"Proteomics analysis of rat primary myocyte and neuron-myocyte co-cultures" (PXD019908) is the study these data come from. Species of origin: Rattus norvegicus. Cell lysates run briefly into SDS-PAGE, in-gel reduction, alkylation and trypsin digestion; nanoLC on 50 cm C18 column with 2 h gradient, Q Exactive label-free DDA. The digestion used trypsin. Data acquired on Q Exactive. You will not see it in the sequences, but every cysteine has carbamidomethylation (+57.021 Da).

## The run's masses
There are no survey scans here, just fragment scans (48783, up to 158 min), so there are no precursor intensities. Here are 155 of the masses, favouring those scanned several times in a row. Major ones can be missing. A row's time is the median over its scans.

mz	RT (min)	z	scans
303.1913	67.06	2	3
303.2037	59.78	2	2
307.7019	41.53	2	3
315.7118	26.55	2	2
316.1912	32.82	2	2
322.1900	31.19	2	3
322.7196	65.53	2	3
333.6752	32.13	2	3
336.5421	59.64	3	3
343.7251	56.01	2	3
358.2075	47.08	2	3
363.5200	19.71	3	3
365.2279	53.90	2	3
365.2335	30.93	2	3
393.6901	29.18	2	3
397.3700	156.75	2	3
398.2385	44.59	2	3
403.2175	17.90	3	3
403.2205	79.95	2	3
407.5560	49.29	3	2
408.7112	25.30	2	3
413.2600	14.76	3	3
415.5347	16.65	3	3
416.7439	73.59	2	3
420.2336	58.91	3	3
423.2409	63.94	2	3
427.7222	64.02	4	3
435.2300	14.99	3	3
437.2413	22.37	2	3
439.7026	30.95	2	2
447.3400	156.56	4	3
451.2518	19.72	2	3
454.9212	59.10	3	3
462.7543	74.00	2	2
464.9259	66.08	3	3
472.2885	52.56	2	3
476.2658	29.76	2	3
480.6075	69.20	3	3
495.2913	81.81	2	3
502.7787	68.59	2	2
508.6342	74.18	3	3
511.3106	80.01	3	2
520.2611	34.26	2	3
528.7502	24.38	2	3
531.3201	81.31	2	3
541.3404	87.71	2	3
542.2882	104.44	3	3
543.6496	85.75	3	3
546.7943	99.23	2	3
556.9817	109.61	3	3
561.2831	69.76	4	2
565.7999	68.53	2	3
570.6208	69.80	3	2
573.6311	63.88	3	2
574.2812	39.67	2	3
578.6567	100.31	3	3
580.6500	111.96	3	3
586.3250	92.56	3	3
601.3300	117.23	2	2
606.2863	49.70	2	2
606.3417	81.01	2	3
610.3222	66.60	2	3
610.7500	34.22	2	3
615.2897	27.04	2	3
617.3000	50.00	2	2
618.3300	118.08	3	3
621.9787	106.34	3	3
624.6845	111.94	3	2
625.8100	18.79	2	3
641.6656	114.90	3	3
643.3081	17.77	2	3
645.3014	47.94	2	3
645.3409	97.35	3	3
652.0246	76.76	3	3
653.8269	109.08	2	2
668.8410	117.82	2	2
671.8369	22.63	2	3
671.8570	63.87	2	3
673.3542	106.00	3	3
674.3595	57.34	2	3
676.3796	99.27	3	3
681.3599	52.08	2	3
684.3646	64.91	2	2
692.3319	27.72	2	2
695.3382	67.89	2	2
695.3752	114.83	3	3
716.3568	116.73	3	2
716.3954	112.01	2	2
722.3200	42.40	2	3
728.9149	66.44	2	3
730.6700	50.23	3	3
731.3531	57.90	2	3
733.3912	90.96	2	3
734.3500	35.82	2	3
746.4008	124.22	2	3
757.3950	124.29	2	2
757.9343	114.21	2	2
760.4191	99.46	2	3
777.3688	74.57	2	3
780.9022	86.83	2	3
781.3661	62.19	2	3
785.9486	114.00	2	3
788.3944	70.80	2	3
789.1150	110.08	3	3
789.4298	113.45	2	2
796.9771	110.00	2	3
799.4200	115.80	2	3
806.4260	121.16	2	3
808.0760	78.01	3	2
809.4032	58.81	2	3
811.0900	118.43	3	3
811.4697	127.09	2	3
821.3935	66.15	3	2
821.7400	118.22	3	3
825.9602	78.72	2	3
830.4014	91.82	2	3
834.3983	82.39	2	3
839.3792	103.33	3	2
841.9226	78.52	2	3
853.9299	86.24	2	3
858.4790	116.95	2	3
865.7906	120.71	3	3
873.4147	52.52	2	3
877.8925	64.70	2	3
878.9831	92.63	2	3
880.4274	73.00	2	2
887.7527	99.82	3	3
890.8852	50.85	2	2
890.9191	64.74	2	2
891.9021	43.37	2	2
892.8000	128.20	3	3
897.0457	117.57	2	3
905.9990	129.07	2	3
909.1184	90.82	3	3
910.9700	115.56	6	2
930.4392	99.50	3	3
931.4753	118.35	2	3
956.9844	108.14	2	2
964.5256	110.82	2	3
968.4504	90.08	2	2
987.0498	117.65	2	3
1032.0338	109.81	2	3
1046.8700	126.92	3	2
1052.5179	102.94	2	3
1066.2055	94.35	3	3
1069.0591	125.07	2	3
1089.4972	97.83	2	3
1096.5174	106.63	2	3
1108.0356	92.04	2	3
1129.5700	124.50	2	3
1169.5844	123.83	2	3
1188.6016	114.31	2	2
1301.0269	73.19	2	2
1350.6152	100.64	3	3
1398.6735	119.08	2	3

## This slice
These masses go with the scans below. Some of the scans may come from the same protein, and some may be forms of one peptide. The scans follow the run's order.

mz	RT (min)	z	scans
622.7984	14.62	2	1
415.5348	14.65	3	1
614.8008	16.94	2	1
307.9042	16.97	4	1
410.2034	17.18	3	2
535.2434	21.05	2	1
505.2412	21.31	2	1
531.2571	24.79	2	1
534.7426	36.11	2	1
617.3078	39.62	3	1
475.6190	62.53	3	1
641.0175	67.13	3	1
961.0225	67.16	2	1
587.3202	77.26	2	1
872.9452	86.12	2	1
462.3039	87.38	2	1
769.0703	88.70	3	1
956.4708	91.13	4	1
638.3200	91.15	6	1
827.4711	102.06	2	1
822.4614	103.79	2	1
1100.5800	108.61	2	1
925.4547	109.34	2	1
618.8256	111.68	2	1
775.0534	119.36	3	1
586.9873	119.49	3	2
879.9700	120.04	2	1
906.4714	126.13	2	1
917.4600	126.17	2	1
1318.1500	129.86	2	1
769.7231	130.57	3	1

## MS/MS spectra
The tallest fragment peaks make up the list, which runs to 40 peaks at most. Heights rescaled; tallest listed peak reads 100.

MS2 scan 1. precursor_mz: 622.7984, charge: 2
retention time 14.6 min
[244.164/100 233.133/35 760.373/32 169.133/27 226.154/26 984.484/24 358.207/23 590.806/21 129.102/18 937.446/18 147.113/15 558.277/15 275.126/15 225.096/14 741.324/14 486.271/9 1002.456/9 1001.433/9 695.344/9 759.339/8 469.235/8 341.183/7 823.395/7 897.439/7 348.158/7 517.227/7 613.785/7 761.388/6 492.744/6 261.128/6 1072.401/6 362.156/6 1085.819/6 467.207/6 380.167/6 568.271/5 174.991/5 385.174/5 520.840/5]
Top hit: M[Oxidation]ISHHHQNPK
Conf.: firm
What each peak is: 129.102 is y1-18; 147.113 is y1; 225.096 is SH internal; 226.154 is y2-18; 233.133 is a2; 244.164 is y2; 261.128 is b2; 275.126 is HH internal; 341.183 is y3-17; 348.158 is b3; 358.207 is y3; 362.156 is SHH internal; 380.167 is b6^2; 467.207 is b4-18; 469.235 is y4-17; 486.271 is y4; 492.744 is y8^2; 517.227 is HHQN internal; 558.277 is b5-64; 613.785 is parent-18^2; 741.324 is b6-18; 759.339 is b6; 760.373 is y6; 823.395 is b7-64; 897.439 is y7; 984.484 is y8; 1001.433 is b8

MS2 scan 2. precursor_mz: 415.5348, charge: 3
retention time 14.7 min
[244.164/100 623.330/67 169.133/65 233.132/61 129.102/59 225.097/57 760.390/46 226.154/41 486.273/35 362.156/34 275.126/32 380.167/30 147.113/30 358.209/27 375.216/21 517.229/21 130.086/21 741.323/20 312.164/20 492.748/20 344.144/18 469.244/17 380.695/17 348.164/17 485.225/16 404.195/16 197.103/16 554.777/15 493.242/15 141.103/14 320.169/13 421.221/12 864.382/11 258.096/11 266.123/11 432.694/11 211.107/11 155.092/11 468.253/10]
The same neutral mass as scan 1, in a different charge state and at about the same time. Recurring here: that scan's b3, b6^2, y1, y2, y3, y4, y6 and y8^2.
Top hit: M[Oxidation]ISHHHQNPK
Conf.: firm
What each peak is: 129.102 is y1-18; 130.086 is y1-17; 147.113 is y1; 197.103 is SH-28 internal; 225.097 is SH internal; 226.154 is y2-18; 233.132 is a2; 244.164 is y2; 275.126 is HH internal; 312.164 is y5^2; 320.169 is a3; 348.164 is b3; 358.209 is y3; 362.156 is SHH internal; 380.167 is b6^2; 380.695 is y6^2; 421.221 is b4-64; 469.244 is y4-17; 485.225 is b4; 486.273 is y4; 492.748 is y8^2; 517.229 is HHQN internal; 623.330 is y5; 741.323 is b6-18; 760.390 is y6

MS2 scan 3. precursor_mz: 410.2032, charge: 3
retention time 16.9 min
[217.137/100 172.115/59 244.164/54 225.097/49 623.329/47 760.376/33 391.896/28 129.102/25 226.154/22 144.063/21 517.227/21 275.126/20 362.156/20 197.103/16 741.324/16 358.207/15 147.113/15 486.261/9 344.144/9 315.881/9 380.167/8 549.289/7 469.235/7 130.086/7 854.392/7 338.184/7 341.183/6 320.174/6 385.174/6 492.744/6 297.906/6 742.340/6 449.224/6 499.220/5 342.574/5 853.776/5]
Relative to scan 1, the neutral mass is about 15.99 Da lighter. Recurring here: that scan's y1, y2, y3, y4, y6 and y8^2.
Top hit: MISHHHQNPK
Conf.: firm
What each peak is: 129.102 is y1-18; 130.086 is y1-17; 147.113 is y1; 197.103 is SH-28 internal; 217.137 is a2; 225.097 is SH internal; 226.154 is y2-18; 244.164 is y2; 275.126 is HH internal; 338.184 is ISH internal; 341.183 is y3-17; 344.144 is SHH-18 internal; 358.207 is y3; 362.156 is SHH internal; 380.167 is HQN internal; 449.224 is y7^2; 469.235 is y4-17; 486.261 is y4; 492.744 is y8^2; 517.227 is HHQN internal; 549.289 is y9^2; 623.329 is y5; 760.376 is y6

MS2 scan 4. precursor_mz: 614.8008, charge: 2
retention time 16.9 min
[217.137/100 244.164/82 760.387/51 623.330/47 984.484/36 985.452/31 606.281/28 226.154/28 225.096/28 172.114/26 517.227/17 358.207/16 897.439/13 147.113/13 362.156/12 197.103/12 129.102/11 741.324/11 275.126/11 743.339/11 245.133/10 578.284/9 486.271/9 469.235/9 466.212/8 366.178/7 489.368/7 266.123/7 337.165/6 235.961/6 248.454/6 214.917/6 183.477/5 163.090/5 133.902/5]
Same neutral mass as scan 3, in a different charge state and at about the same time. Shared peaks include scan 3's y1, y2, y3, y4, y5 and y6.
Top hit: MISHHHQNPK
Conf.: firm
What each peak is: 129.102 is y1-18; 147.113 is y1; 197.103 is SH-28 internal; 217.137 is a2; 225.096 is SH internal; 226.154 is y2-18; 244.164 is y2; 245.133 is b2; 266.123 is HQ internal; 275.126 is HH internal; 358.207 is y3; 362.156 is SHH internal; 469.235 is y4-17; 486.271 is y4; 517.227 is HHQN internal; 578.284 is a5; 606.281 is b5; 623.330 is y5; 743.339 is b6; 760.387 is y6; 897.439 is y7; 984.484 is y8; 985.452 is b8

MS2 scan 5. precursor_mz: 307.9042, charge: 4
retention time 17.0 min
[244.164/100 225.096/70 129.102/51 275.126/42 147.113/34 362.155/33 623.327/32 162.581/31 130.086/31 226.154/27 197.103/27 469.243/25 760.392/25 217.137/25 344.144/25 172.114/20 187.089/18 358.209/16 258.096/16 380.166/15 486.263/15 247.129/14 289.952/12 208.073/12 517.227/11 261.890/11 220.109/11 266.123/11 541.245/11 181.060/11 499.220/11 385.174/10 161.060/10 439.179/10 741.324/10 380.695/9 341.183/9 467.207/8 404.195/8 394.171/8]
Same neutral mass as scan 3, in a different charge state and at about the same time. Shared peaks include scan 3's y1, y2, y3, y4, y5 and y6.
Top hit: MISHHHQNPK
Conf.: firm
What each peak is: 129.102 is y1-18; 130.086 is y1-17; 147.113 is y1; 217.137 is a2; 226.154 is y2-18; 244.164 is y2; 341.183 is y3-17; 344.144 is SHH-18 internal; 358.209 is y3; 362.155 is SHH internal; 380.166 is HQN internal; 380.695 is y6^2; 469.243 is y4-17; 486.263 is y4; 517.227 is HHQN internal; 623.327 is y5; 760.392 is y6

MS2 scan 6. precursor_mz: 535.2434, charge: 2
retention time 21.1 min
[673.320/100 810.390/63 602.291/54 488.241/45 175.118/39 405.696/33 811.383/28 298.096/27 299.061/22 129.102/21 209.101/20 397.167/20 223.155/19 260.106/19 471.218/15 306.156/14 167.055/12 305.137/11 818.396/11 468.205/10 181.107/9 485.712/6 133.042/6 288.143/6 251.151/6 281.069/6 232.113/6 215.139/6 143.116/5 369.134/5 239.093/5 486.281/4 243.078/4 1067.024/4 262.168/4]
Top hit: VCHANPSER
Conf.: firm
What each peak is: 133.042 is imm C(cam); 175.118 is y1; 181.107 is HA-28 internal; 209.101 is HA internal; 232.113 is a2; 260.106 is b2; 298.096 is CH internal; 369.134 is CHA internal; 397.167 is b3; 405.696 is y7^2; 468.205 is b4; 471.218 is y4-17; 485.712 is y8^2; 488.241 is y4; 602.291 is y5; 673.320 is y6; 810.390 is y7

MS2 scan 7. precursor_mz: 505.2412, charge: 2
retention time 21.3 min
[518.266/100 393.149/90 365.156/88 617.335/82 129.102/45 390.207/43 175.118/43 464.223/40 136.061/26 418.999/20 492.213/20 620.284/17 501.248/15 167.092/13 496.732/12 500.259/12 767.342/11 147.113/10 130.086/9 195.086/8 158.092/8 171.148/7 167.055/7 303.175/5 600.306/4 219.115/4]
Top hit: [Gln->pyro-Glu]-QSGHVQSQR
Conf.: firm
What each peak is: 158.092 is y1-17; 167.092 is GH-28 internal; 175.118 is y1; 195.086 is GH internal; 303.175 is y2; 365.156 is a4; 390.207 is y3; 393.149 is b4; 464.223 is a5; 492.213 is b5; 496.732 is parent-17^2; 500.259 is y4-18; 518.266 is y4; 600.306 is y5-17; 617.335 is y5; 620.284 is b6

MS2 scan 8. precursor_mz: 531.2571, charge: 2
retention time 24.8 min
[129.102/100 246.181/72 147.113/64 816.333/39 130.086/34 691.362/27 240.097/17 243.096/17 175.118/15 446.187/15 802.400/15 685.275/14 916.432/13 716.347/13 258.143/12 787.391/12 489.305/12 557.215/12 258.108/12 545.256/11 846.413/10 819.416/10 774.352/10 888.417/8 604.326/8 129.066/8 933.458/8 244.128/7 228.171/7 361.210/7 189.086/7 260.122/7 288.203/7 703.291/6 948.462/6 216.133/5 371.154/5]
Top hit: [Acetyl]-AEQSDKDVK
Conf.: firm
What each peak is: 129.102 is y1-18; 130.086 is y1-17; 147.113 is y1; 216.133 is DK-28 internal; 228.171 is y2-18; 240.097 is EQ-18 internal; 243.096 is b2; 244.128 is DK internal; 246.181 is y2; 258.108 is EQ internal; 361.210 is y3; 371.154 is b3; 446.187 is SDKD internal; 489.305 is y4; 604.326 is y5; 691.362 is y6; 802.400 is y7-17; 816.333 is b7; 819.416 is y7; 948.462 is y8

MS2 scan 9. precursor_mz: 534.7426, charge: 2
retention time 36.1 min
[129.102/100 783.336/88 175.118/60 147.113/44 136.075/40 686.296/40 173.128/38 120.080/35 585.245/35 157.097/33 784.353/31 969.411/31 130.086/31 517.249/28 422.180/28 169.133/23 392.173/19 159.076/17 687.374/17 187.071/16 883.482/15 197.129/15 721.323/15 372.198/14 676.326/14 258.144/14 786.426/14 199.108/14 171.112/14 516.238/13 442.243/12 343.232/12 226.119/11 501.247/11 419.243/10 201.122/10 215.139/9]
Top hit: VGEPTYSCR
Conf.: firm
What each peak is: 129.102 is a2; 136.075 is imm Y; 157.097 is b2; 159.076 is GE-28 internal; 171.112 is PT-28 internal; 175.118 is y1; 187.071 is GE internal; 199.108 is PT internal; 258.144 is a3; 392.173 is y6^2; 422.180 is y3; 585.245 is y4; 686.296 is y5; 783.336 is y6; 969.411 is y8

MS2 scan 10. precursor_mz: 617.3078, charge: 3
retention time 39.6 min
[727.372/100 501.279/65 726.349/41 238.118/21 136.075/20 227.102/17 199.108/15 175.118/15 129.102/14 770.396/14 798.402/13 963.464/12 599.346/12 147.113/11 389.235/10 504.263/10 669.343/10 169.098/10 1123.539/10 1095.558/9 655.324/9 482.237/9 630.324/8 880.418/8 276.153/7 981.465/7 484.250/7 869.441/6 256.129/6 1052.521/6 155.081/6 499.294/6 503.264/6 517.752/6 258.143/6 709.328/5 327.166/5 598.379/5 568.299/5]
Top hit: NSARPEAPGTAAPEPASAR
Conf.: firm
What each peak is: 155.081 is PG internal; 169.098 is AP internal; 175.118 is y1; 199.108 is PE-28 internal; 227.102 is PE internal; 238.118 is PGT-18 internal; 256.129 is PGT internal; 327.166 is APGT internal; 482.237 is b10-18^2; 484.250 is y5-17; 501.279 is y5; 517.752 is b11-18^2; 630.324 is y6; 655.324 is b6; 709.328 is b7-17; 726.349 is b7; 727.372 is y7; 798.402 is y8; 869.441 is y9; 880.418 is b9; 963.464 is b10-18; 981.465 is b10; 1052.521 is b11; 1123.539 is b12

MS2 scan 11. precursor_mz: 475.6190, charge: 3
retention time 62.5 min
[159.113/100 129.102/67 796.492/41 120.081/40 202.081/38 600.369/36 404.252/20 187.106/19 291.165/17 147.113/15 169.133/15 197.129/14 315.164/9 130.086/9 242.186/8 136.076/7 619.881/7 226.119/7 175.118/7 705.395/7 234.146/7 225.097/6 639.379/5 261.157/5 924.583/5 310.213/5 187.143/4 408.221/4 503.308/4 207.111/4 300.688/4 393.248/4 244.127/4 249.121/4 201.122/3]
Top hit: SVSNLKPVPVIGSK
Conf.: firm
What each peak is: 129.102 is y1-18; 130.086 is y1-17; 147.113 is y1; 159.113 is a2; 169.133 is PV-28 internal; 187.106 is b2; 197.129 is PV internal; 202.081 is SN internal; 234.146 is y2; 242.186 is LK internal; 291.165 is y3; 300.688 is y6^2; 310.213 is PVI internal; 315.164 is SNL internal; 393.248 is PVPV internal; 404.252 is y4; 600.369 is y6; 619.881 is y12^2; 796.492 is y8; 924.583 is y9

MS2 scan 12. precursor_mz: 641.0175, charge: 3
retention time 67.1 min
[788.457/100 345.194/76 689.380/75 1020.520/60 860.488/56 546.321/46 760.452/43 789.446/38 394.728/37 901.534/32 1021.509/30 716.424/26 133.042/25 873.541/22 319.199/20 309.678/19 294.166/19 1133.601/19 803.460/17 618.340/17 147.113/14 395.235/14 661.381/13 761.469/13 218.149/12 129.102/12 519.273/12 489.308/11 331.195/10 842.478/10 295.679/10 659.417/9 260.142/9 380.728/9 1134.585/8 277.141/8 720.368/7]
Top hit: HRPQVAVICGSGLGGLTAK
Conf.: firm
What each peak is: 129.102 is y1-18; 133.042 is imm C(cam); 147.113 is y1; 218.149 is y2; 260.142 is b4^2; 277.141 is b2-17; 294.166 is b2; 309.678 is b5^2; 319.199 is y3; 345.194 is b6^2; 394.728 is b7^2; 489.308 is y5; 519.273 is b4; 546.321 is y6; 618.340 is b5; 659.417 is y7; 689.380 is b6; 716.424 is y8; 760.452 is a7; 788.457 is b7; 803.460 is y9; 842.478 is y10-18; 860.488 is y10; 873.541 is a8; 901.534 is b8; 1020.520 is y11; 1133.601 is y12

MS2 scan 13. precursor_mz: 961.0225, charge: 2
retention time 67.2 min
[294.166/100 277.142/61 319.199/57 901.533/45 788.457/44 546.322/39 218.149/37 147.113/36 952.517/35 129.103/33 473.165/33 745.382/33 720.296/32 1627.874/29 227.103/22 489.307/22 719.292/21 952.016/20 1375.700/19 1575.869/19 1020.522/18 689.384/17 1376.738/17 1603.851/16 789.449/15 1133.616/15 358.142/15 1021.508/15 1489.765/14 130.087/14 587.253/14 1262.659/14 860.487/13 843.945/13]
Same neutral mass as scan 12, in a different charge state and at about the same time. The peaks in common include scan 12's y1, y2, y3, y5, y6, y10, y11 and y12.
Top hit: HRPQVAVICGSGLGGLTAK
Conf.: firm
What each peak is: 129.103 is y1-18; 130.087 is y1-17; 147.113 is y1; 218.149 is y2; 277.142 is b2-17; 294.166 is b2; 319.199 is y3; 489.307 is y5; 546.322 is y6; 689.384 is b6; 745.382 is b15^2; 788.457 is b7; 843.945 is b17-17^2; 860.487 is y10; 901.533 is b8; 952.016 is parent-18^2; 952.517 is parent-17^2; 1020.522 is y11; 1133.616 is y12; 1262.659 is b12; 1375.700 is b13; 1489.765 is b15; 1627.874 is y17

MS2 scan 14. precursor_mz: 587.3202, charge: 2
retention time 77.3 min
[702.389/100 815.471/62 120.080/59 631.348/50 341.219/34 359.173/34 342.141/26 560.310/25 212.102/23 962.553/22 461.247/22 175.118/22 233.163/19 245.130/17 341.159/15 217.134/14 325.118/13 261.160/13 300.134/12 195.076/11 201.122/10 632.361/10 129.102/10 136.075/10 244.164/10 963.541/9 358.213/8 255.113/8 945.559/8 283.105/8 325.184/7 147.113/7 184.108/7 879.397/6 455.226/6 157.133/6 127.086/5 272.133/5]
Top hit: NPFLAAVTANR
Conf.: firm
What each peak is: 120.080 is imm F; 175.118 is y1; 184.108 is a2; 195.076 is b2-17; 201.122 is VT internal; 212.102 is b2; 217.134 is PF-28 internal; 233.163 is FL-28 internal; 245.130 is PF internal; 261.160 is FL internal; 272.133 is y2-17; 341.159 is b3-18; 342.141 is b3-17; 358.213 is PFL internal; 359.173 is b3; 455.226 is b4-17; 461.247 is y4; 560.310 is y5; 631.348 is y6; 702.389 is y7; 815.471 is y8; 962.553 is y9

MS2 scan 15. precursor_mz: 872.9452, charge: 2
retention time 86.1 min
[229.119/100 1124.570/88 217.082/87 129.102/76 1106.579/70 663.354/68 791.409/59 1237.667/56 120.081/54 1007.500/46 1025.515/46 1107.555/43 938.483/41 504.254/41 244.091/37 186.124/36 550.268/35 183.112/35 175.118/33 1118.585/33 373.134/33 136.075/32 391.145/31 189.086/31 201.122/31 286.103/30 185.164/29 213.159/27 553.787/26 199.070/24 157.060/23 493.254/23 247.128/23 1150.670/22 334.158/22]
Top hit: LNQHGIQFSVISSSEV
Conf.: firm
What each peak is: 120.081 is imm F; 183.112 is IS-18 internal; 185.164 is VI-28 internal; 189.086 is SE-28 internal; 199.070 is SE-18 internal; 201.122 is IS internal; 213.159 is VI internal; 217.082 is SE internal; 229.119 is y2-18; 247.128 is y2; 334.158 is y3; 391.145 is SSSE internal; 493.254 is b4; 504.254 is b9-18^2; 550.268 is b5; 553.787 is b10-18^2; 663.354 is b6; 791.409 is b7; 938.483 is b8; 1007.500 is b9-18; 1025.515 is b9; 1106.579 is b10-18; 1107.555 is b10-17; 1124.570 is b10; 1237.667 is b11

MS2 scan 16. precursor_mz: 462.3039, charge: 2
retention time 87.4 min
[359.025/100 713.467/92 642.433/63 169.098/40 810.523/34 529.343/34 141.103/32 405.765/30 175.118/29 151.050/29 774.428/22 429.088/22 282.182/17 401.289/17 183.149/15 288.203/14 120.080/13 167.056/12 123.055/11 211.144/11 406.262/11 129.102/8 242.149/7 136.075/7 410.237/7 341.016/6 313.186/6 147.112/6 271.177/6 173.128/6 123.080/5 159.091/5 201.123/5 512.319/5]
Top hit: LPALQILR
Conf.: firm
What each peak is: 141.103 is PA-28 internal; 169.098 is PA internal; 175.118 is y1; 183.149 is a2; 211.144 is b2; 242.149 is LQ internal; 271.177 is y2-17; 282.182 is b3; 288.203 is y2; 313.186 is ALQ internal; 401.289 is y3; 405.765 is y7^2; 410.237 is PALQ internal; 512.319 is y4-17; 529.343 is y4; 642.433 is y5; 713.467 is y6; 810.523 is y7

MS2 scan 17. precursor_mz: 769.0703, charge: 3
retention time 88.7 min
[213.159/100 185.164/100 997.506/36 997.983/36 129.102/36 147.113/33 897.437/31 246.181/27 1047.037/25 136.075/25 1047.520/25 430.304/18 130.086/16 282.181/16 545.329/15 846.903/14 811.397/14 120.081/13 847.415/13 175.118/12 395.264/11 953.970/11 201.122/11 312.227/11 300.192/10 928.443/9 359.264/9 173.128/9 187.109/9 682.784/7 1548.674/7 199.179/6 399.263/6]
Top hit: VLVSLTAGGRDEGNYLDDALVK
Conf.: firm
What each peak is: 129.102 is y1-18; 130.086 is y1-17; 136.075 is imm Y; 147.113 is y1; 173.128 is SL-28 internal; 185.164 is a2; 187.109 is VS internal; 201.122 is SL internal; 213.159 is b2; 246.181 is y2; 282.181 is LVS-18 internal; 300.192 is LVS internal; 312.227 is b3; 359.264 is y3; 399.263 is b4; 430.304 is y4; 545.329 is y5; 811.397 is y15^2; 846.903 is y16^2; 897.437 is y17^2; 953.970 is y18^2; 997.506 is y19^2; 1047.037 is y20^2

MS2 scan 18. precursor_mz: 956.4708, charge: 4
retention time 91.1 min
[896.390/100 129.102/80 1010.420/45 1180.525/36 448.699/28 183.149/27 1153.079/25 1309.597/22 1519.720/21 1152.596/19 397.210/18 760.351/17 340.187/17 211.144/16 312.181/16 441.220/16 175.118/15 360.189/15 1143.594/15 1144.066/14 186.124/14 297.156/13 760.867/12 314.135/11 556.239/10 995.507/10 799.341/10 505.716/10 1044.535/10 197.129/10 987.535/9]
Top hit: EGKPVYISLPHFLHASPDVSEPIEGLNPNEDEHR
Conf.: good
What each peak is: 175.118 is y1; 183.149 is LP-28 internal; 186.124 is GK internal; 197.129 is PV internal; 211.144 is LP internal; 297.156 is b3-18; 312.181 is y2; 314.135 is SEP internal; 340.187 is EPI internal; 360.189 is PVY internal; 397.210 is PIEG internal; 441.220 is y3; 448.699 is y7^2; 505.716 is y8^2; 556.239 is y4; 760.351 is y13^2; 799.341 is y6; 896.390 is y7; 987.535 is b9; 1010.420 is y8; 1044.535 is b19^2; 1143.594 is b21-18^2; 1144.066 is b21-17^2; 1152.596 is b21^2; 1180.525 is y10; 1309.597 is y11; 1519.720 is y13

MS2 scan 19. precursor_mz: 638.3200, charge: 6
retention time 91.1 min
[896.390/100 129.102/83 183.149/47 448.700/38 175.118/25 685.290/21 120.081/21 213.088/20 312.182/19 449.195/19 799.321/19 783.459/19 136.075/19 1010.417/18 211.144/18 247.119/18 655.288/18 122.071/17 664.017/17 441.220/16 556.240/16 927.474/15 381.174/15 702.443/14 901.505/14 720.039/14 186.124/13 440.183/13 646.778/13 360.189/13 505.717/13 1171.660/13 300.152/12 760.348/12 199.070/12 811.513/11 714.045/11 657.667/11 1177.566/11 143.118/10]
Top hit: EGKPVYISLPHFLHASPDVSEPIEGLNPNEDEHR at M+2
Conf.: good
What each peak is: 120.081 is imm F; 136.075 is imm Y; 175.118 is y1; 183.149 is LP-28 internal; 186.124 is GK internal; 211.144 is LP internal; 213.088 is PD internal; 300.152 is IEG internal; 312.182 is y2; 360.189 is PVY internal; 440.183 is y7-17^2; 441.220 is y3; 448.700 is y7^2; 505.717 is y8^2; 556.240 is y4; 646.778 is y11-17^2; 655.288 is y11^2; 685.290 is y5; 760.348 is y13^2; 799.321 is y6; 896.390 is y7; 1010.417 is y8

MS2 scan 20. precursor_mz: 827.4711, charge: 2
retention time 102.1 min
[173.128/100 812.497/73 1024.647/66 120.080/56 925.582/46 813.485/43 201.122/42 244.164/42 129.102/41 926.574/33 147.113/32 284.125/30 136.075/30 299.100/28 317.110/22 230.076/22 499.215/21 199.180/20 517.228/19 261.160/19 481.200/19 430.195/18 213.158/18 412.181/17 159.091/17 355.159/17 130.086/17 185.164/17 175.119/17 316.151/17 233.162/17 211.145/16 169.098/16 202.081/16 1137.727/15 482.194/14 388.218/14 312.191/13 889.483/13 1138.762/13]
Top hit: SIDNSIVLPLTLGSPK
Conf.: firm
What each peak is: 129.102 is y1-18; 130.086 is y1-17; 147.113 is y1; 173.128 is a2; 185.164 is IV-28 internal; 201.122 is b2; 202.081 is NS internal; 211.145 is LP internal; 213.158 is IV internal; 230.076 is DN internal; 244.164 is y2; 299.100 is DNS-18 internal; 312.191 is PLT internal; 316.151 is b3; 317.110 is DNS internal; 388.218 is y4; 412.181 is b4-18; 430.195 is b4; 499.215 is b5-18; 517.228 is b5; 812.497 is y8; 925.582 is y9; 1024.647 is y10; 1137.727 is y11

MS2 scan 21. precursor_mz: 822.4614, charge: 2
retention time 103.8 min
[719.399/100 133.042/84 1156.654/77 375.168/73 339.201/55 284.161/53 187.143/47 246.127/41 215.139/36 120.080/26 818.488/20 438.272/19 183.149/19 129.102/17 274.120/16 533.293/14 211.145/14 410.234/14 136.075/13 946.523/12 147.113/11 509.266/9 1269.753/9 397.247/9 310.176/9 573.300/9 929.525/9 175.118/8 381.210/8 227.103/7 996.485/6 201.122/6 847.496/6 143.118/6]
Top hit: TLCLPLQVPLQAYK
Conf.: firm
What each peak is: 129.102 is y1-18; 133.042 is imm C(cam); 136.075 is imm Y; 147.113 is y1; 183.149 is LP-28 internal; 187.143 is a2; 211.145 is LP internal; 215.139 is b2; 246.127 is LC-28 internal; 274.120 is LC internal; 310.176 is y2; 339.201 is PLQ internal; 375.168 is b3; 381.210 is y3; 438.272 is PLQV internal; 509.266 is y4; 573.300 is PLQAY internal; 719.399 is y6; 818.488 is y7; 929.525 is y8-17; 946.523 is y8; 1156.654 is y10; 1269.753 is y11

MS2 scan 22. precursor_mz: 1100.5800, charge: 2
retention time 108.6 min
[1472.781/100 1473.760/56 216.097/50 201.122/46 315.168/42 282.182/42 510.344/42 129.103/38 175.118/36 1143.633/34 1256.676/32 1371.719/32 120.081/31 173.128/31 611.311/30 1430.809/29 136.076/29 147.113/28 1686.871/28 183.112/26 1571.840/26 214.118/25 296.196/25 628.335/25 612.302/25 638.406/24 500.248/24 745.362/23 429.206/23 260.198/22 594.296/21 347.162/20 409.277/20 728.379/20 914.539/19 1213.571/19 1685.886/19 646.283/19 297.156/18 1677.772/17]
Top hit: VTVNTNVTDLNDYLQHILK
Conf.: firm
What each peak is: 129.103 is y1-18; 136.076 is imm Y; 147.113 is y1; 173.128 is a2; 183.112 is b2-18; 201.122 is b2; 214.118 is VN internal; 216.097 is NT internal; 260.198 is y2; 282.182 is b3-18; 297.156 is TVN-18 internal; 315.168 is TVN internal; 429.206 is VNTN internal; 510.344 is y4; 611.311 is b6-18; 612.302 is b6-17; 638.406 is y5; 728.379 is y12-17^2; 914.539 is y7; 1143.633 is y9; 1256.676 is y10; 1371.719 is y11; 1472.781 is y12; 1571.840 is y13; 1685.886 is y14

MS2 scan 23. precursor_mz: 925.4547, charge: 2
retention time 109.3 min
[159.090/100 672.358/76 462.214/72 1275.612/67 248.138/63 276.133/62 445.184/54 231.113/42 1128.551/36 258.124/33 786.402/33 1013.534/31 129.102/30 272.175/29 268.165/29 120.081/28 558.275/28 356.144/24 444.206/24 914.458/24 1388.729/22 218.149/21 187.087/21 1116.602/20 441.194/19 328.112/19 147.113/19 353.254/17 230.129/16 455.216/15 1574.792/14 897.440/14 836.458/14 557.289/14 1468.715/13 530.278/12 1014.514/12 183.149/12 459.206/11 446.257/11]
Top hit: QFWIFDVQNPEEVAK
Conf.: firm
What each peak is: 120.081 is imm F; 129.102 is y1-18; 147.113 is y1; 159.090 is imm W; 218.149 is y2; 248.138 is a2; 258.124 is b2-18; 276.133 is b2; 356.144 is PEE internal; 444.206 is b3-18; 445.184 is b3-17; 446.257 is y4; 455.216 is PEEV internal; 462.214 is b3; 557.289 is b4-18; 558.275 is b4-17; 672.358 is y6; 786.402 is y7; 897.440 is y8-17; 914.458 is y8; 1013.534 is y9; 1128.551 is y10; 1275.612 is b10; 1388.729 is y12; 1574.792 is y13

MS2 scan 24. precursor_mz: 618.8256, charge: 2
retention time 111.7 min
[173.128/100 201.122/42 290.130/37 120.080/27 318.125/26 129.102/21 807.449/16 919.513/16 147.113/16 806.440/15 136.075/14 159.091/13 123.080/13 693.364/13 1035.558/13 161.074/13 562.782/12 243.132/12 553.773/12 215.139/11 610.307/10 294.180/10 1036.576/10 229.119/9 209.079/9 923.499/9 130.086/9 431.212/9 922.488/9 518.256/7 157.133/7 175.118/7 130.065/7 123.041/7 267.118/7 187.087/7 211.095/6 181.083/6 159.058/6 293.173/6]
Top hit: MWLLSMIQSK
Conf.: good
What each peak is: 129.102 is y1-18; 130.086 is y1-17; 147.113 is y1; 159.091 is imm W; 290.130 is a2; 318.125 is b2; 431.212 is b3; 610.307 is parent-17^2; 693.364 is y6; 806.440 is y7; 919.513 is y8

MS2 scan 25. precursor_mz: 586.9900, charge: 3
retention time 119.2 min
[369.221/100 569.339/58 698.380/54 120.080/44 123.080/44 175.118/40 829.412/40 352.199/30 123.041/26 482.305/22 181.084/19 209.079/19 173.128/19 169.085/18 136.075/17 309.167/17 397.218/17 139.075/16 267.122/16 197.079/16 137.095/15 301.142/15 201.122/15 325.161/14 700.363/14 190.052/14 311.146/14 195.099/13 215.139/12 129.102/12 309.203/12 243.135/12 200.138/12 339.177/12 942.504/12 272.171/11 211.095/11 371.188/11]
Top hit: LEQFVSILMESIPPR
Conf.: firm
What each peak is: 120.080 is imm F; 173.128 is SI-28 internal; 175.118 is y1; 201.122 is SI internal; 215.139 is a2; 243.135 is b2; 272.171 is y2; 352.199 is y3-17; 369.221 is y3; 371.188 is b3; 482.305 is y4; 569.339 is y5; 698.380 is y6; 829.412 is y7; 942.504 is y8

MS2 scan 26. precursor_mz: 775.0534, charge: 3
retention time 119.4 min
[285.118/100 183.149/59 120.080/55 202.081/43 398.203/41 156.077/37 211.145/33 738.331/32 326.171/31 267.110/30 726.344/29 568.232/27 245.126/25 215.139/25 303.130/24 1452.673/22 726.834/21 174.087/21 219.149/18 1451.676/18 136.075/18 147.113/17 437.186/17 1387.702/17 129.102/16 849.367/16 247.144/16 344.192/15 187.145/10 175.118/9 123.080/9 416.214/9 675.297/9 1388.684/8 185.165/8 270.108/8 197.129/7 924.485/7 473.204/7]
Top hit: NSTIVFPLPIDM[Oxidation]LQGIMGSHH
Conf.: good
What each peak is: 120.080 is imm F; 156.077 is y1; 174.087 is a2; 183.149 is PL-28 internal; 187.145 is TI-28 internal; 197.129 is TI-18 internal; 202.081 is b2; 211.145 is PL internal; 215.139 is TI internal; 219.149 is VF-28 internal; 247.144 is VF internal; 285.118 is b3-18; 303.130 is b3; 326.171 is PID internal; 398.203 is b4-18; 416.214 is b4; 437.186 is y4; 473.204 is PIDM[Oxidation] internal; 568.232 is y5; 726.344 is y13^2; 738.331 is y7; 849.367 is y8-17; 1451.676 is y13; 1452.673 is y13 M+1

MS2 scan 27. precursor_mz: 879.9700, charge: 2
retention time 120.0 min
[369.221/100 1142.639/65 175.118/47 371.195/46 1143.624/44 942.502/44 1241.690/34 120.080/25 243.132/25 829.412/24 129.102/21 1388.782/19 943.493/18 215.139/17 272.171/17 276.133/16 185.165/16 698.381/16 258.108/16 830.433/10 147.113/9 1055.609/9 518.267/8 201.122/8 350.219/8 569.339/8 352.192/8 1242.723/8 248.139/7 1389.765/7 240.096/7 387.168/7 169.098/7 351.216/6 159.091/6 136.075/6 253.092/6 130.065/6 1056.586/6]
Same neutral mass as scan 25, at another charge. Recurring here: that scan's b3, y1, y2, y3, y5, y6, y7 and y8.
Top hit: LEQFVSILMESIPPR
Conf.: firm
What each peak is: 120.080 is imm F; 175.118 is y1; 201.122 is SI internal; 215.139 is a2; 240.096 is EQ-18 internal; 243.132 is b2; 248.139 is QF-28 internal; 258.108 is EQ internal; 272.171 is y2; 276.133 is QF internal; 352.192 is y3-17; 369.221 is y3; 371.195 is b3; 518.267 is b4; 569.339 is y5; 698.381 is y6; 829.412 is y7; 942.502 is y8; 1055.609 is y9; 1142.639 is y10; 1241.690 is y11; 1388.782 is y12

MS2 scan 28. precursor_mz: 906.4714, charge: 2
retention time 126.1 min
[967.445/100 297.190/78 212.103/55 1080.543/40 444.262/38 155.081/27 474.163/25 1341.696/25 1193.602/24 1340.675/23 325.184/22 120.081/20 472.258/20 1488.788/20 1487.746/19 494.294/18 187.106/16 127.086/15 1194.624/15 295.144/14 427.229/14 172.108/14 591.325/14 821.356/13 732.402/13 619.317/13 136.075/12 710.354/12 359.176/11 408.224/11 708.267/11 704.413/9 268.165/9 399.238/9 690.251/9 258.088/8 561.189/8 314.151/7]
Top hit: GPGLFFILPCTDSFIK
Conf.: firm
What each peak is: 120.081 is imm F; 127.086 is a2; 155.081 is b2; 212.103 is b3; 258.088 is PC internal; 268.165 is PGL internal; 295.144 is FF internal; 297.190 is a4; 325.184 is b4; 408.224 is LFF internal; 472.258 is b5; 474.163 is PCTD internal; 494.294 is y4; 561.189 is PCTDS internal; 591.325 is a6; 619.317 is b6; 710.354 is y6; 732.402 is b7; 967.445 is y8; 1080.543 is y9; 1193.602 is y10; 1340.675 is y11; 1487.746 is y12

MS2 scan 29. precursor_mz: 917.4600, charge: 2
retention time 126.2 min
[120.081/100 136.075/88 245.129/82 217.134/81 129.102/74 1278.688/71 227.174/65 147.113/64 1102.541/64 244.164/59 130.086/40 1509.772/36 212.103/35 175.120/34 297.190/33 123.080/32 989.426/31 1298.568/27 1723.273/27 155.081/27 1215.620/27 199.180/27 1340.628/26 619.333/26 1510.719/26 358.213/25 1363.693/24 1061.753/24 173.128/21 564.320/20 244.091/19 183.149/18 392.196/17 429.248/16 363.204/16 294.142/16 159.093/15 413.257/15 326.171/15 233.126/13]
Compared with scan 28, the neutral mass is about 21.98 Da heavier. Shared peaks include that scan's b2 and b3. Shifted by that mass: scan 28's y8 to 989.426, y9 to 1102.541.
Top hit: GPGLFFILPCTDSFIK, carrying a sodium ion in place of a proton (+21.982 Da) at an undetermined site
Conf.: good
What each peak is: 120.081 is imm F; 129.102 is y1-18; 130.086 is y1-17; 147.113 is y1; 155.081 is b2; 212.103 is b3; 619.333 is b6; 989.426 is y8; 1102.541 is y9; 1215.620 is y10; 1340.628 is b12; 1509.772 is y12

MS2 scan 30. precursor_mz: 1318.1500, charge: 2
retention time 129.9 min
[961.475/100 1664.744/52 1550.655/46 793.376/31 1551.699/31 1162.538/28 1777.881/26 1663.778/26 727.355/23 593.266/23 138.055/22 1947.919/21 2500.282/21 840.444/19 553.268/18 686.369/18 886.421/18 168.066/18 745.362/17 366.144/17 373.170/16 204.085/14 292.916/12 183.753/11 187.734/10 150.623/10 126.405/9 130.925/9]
Top hit: ATLSSEVGIIICDISNPASLDEMAK at M+1
Conf.: good
Alternative assignments: ATLSSEVGIIICDISN[Deamidated]PASLDEMAK [speculative]
What each peak is under the best match: 373.170 is SEVG internal; 593.266 is y5; 727.355 is b8-18; 745.362 is b8; 793.376 is y7; 840.444 is b9-18; 961.475 is y9; 1162.538 is y11; 1550.655 is y14; 1663.778 is y15

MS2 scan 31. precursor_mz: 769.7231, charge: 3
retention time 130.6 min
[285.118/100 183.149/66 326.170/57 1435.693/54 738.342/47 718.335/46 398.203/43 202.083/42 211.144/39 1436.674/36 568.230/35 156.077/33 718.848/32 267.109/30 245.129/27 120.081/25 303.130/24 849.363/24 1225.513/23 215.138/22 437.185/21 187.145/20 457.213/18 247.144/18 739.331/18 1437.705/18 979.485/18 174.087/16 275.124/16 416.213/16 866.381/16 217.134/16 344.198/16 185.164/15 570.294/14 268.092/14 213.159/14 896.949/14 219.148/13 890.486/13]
Relative to scan 26, this peptide measures about 15.99 Da lighter. Recurring here: that scan's b2, b3, b4, y1, y4, y5 and y7. Moved by the same mass, divided by the ion's charge: scan 26's y13 to 1435.693, y13^2 to 718.335.
Top hit: NSTIVFPLPIDMLQGIMGSHH
Conf.: firm
What each peak is: 120.081 is imm F; 156.077 is y1; 174.087 is a2; 183.149 is PL-28 internal; 185.164 is IV-28 internal; 187.145 is TI-28 internal; 202.083 is b2; 211.144 is PL internal; 213.159 is IV internal; 215.138 is TI internal; 217.134 is FP-28 internal; 219.148 is VF-28 internal; 245.129 is FP internal; 247.144 is VF internal; 275.124 is y2-18; 285.118 is b3-18; 303.130 is b3; 326.170 is PID internal; 344.198 is VFP internal; 398.203 is b4-18; 416.213 is b4; 437.185 is y4; 457.213 is PIDM internal; 568.230 is y5; 570.294 is PIDML internal; 718.335 is y13^2; 738.342 is y7; 849.363 is y8-17; 866.381 is y8; 896.949 is y16^2; 979.485 is y9; 1435.693 is y13

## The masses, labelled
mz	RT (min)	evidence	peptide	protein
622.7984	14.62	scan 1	M[Oxidation]ISHHHQNPK	Mt-nd2
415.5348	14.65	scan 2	M[Oxidation]ISHHHQNPK	Mt-nd2
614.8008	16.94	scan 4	MISHHHQNPK	Mt-nd2
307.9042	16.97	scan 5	MISHHHQNPK	Mt-nd2
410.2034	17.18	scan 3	MISHHHQNPK	Mt-nd2
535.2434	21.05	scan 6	VCHANPSER	Copb1
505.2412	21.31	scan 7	[Gln->pyro-Glu]-QSGHVQSQR	Stom
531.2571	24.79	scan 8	[Acetyl]-AEQSDKDVK	Cyb5a
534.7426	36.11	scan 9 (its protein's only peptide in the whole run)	VGEPTYSCR	Ubr2 (rests on one peptide)
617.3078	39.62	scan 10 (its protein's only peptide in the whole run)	NSARPEAPGTAAPEPASAR	Synpo2l (rests on one peptide)
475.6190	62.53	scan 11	SVSNLKPVPVIGSK	Sccpdh
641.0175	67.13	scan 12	HRPQVAVICGSGLGGLTAK	Pnp
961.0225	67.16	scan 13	HRPQVAVICGSGLGGLTAK	Pnp
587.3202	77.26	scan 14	NPFLAAVTANR	Por
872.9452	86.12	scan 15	LNQHGIQFSVISSSEV	Sccpdh
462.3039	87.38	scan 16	LPALQILR	Ptcd3
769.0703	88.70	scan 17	VLVSLTAGGRDEGNYLDDALVK	a variant or close relative of Anxa4
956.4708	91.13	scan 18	EGKPVYISLPHFLHASPDVSEPIEGLNPNEDEHR	Cd36
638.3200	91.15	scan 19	EGKPVYISLPHFLHASPDVSEPIEGLNPNEDEHR at M+2	Cd36
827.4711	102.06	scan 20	SIDNSIVLPLTLGSPK	Atp13a1
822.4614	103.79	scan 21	TLCLPLQVPLQAYK	Popdc2
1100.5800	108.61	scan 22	VTVNTNVTDLNDYLQHILK	Copb1
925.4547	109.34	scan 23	QFWIFDVQNPEEVAK	Cd36
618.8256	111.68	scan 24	MWLLSMIQSK	Nxf1
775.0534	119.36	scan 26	NSTIVFPLPIDM[Oxidation]LQGIMGSHH	Stom
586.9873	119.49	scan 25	LEQFVSILMESIPPR	Pnp
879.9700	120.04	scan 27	LEQFVSILMESIPPR	Pnp
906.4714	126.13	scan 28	GPGLFFILPCTDSFIK	Stom
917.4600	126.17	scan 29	GPGLFFILPCTDSFIK, carrying a sodium ion in place of a proton (+21.982 Da) at an undetermined site	Stom
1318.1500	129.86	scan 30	ATLSSEVGIIICDISNPASLDEMAK at M+1	Sccpdh
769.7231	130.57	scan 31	NSTIVFPLPIDMLQGIMGSHH	Stom

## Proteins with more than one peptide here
- Scans 6 and 22: 2 peptides of Coatomer subunit beta (Copb1, P23514). These scans cover residues 234-242 and 853-871 of its 953 residues.
- Scans 7, 26, 28, 29 and 31: 3 peptides of RCG45489, isoform CRA_a (Stom, F7EZ18). These scans cover residues 6-14, 78-93 and 264-284 of its 284 residues.
- Scans 11, 15 and 30: 3 peptides of Saccharopine dehydrogenase-like oxidoreductase (Sccpdh, Q6AY30). These scans cover residues 66-90, 215-228 and 414-429 of its 429 residues.
- Scans 12, 13, 25 and 27: 2 peptides of Purine nucleoside phosphorylase (Pnp, P85973). These scans cover residues 23-41 and 271-285 of its 289 residues.
- Scans 18, 19 and 23: 2 peptides of Platelet glycoprotein 4 (Cd36, Q07969). These scans cover residues 64-78 and 335-368 of its 472 residues.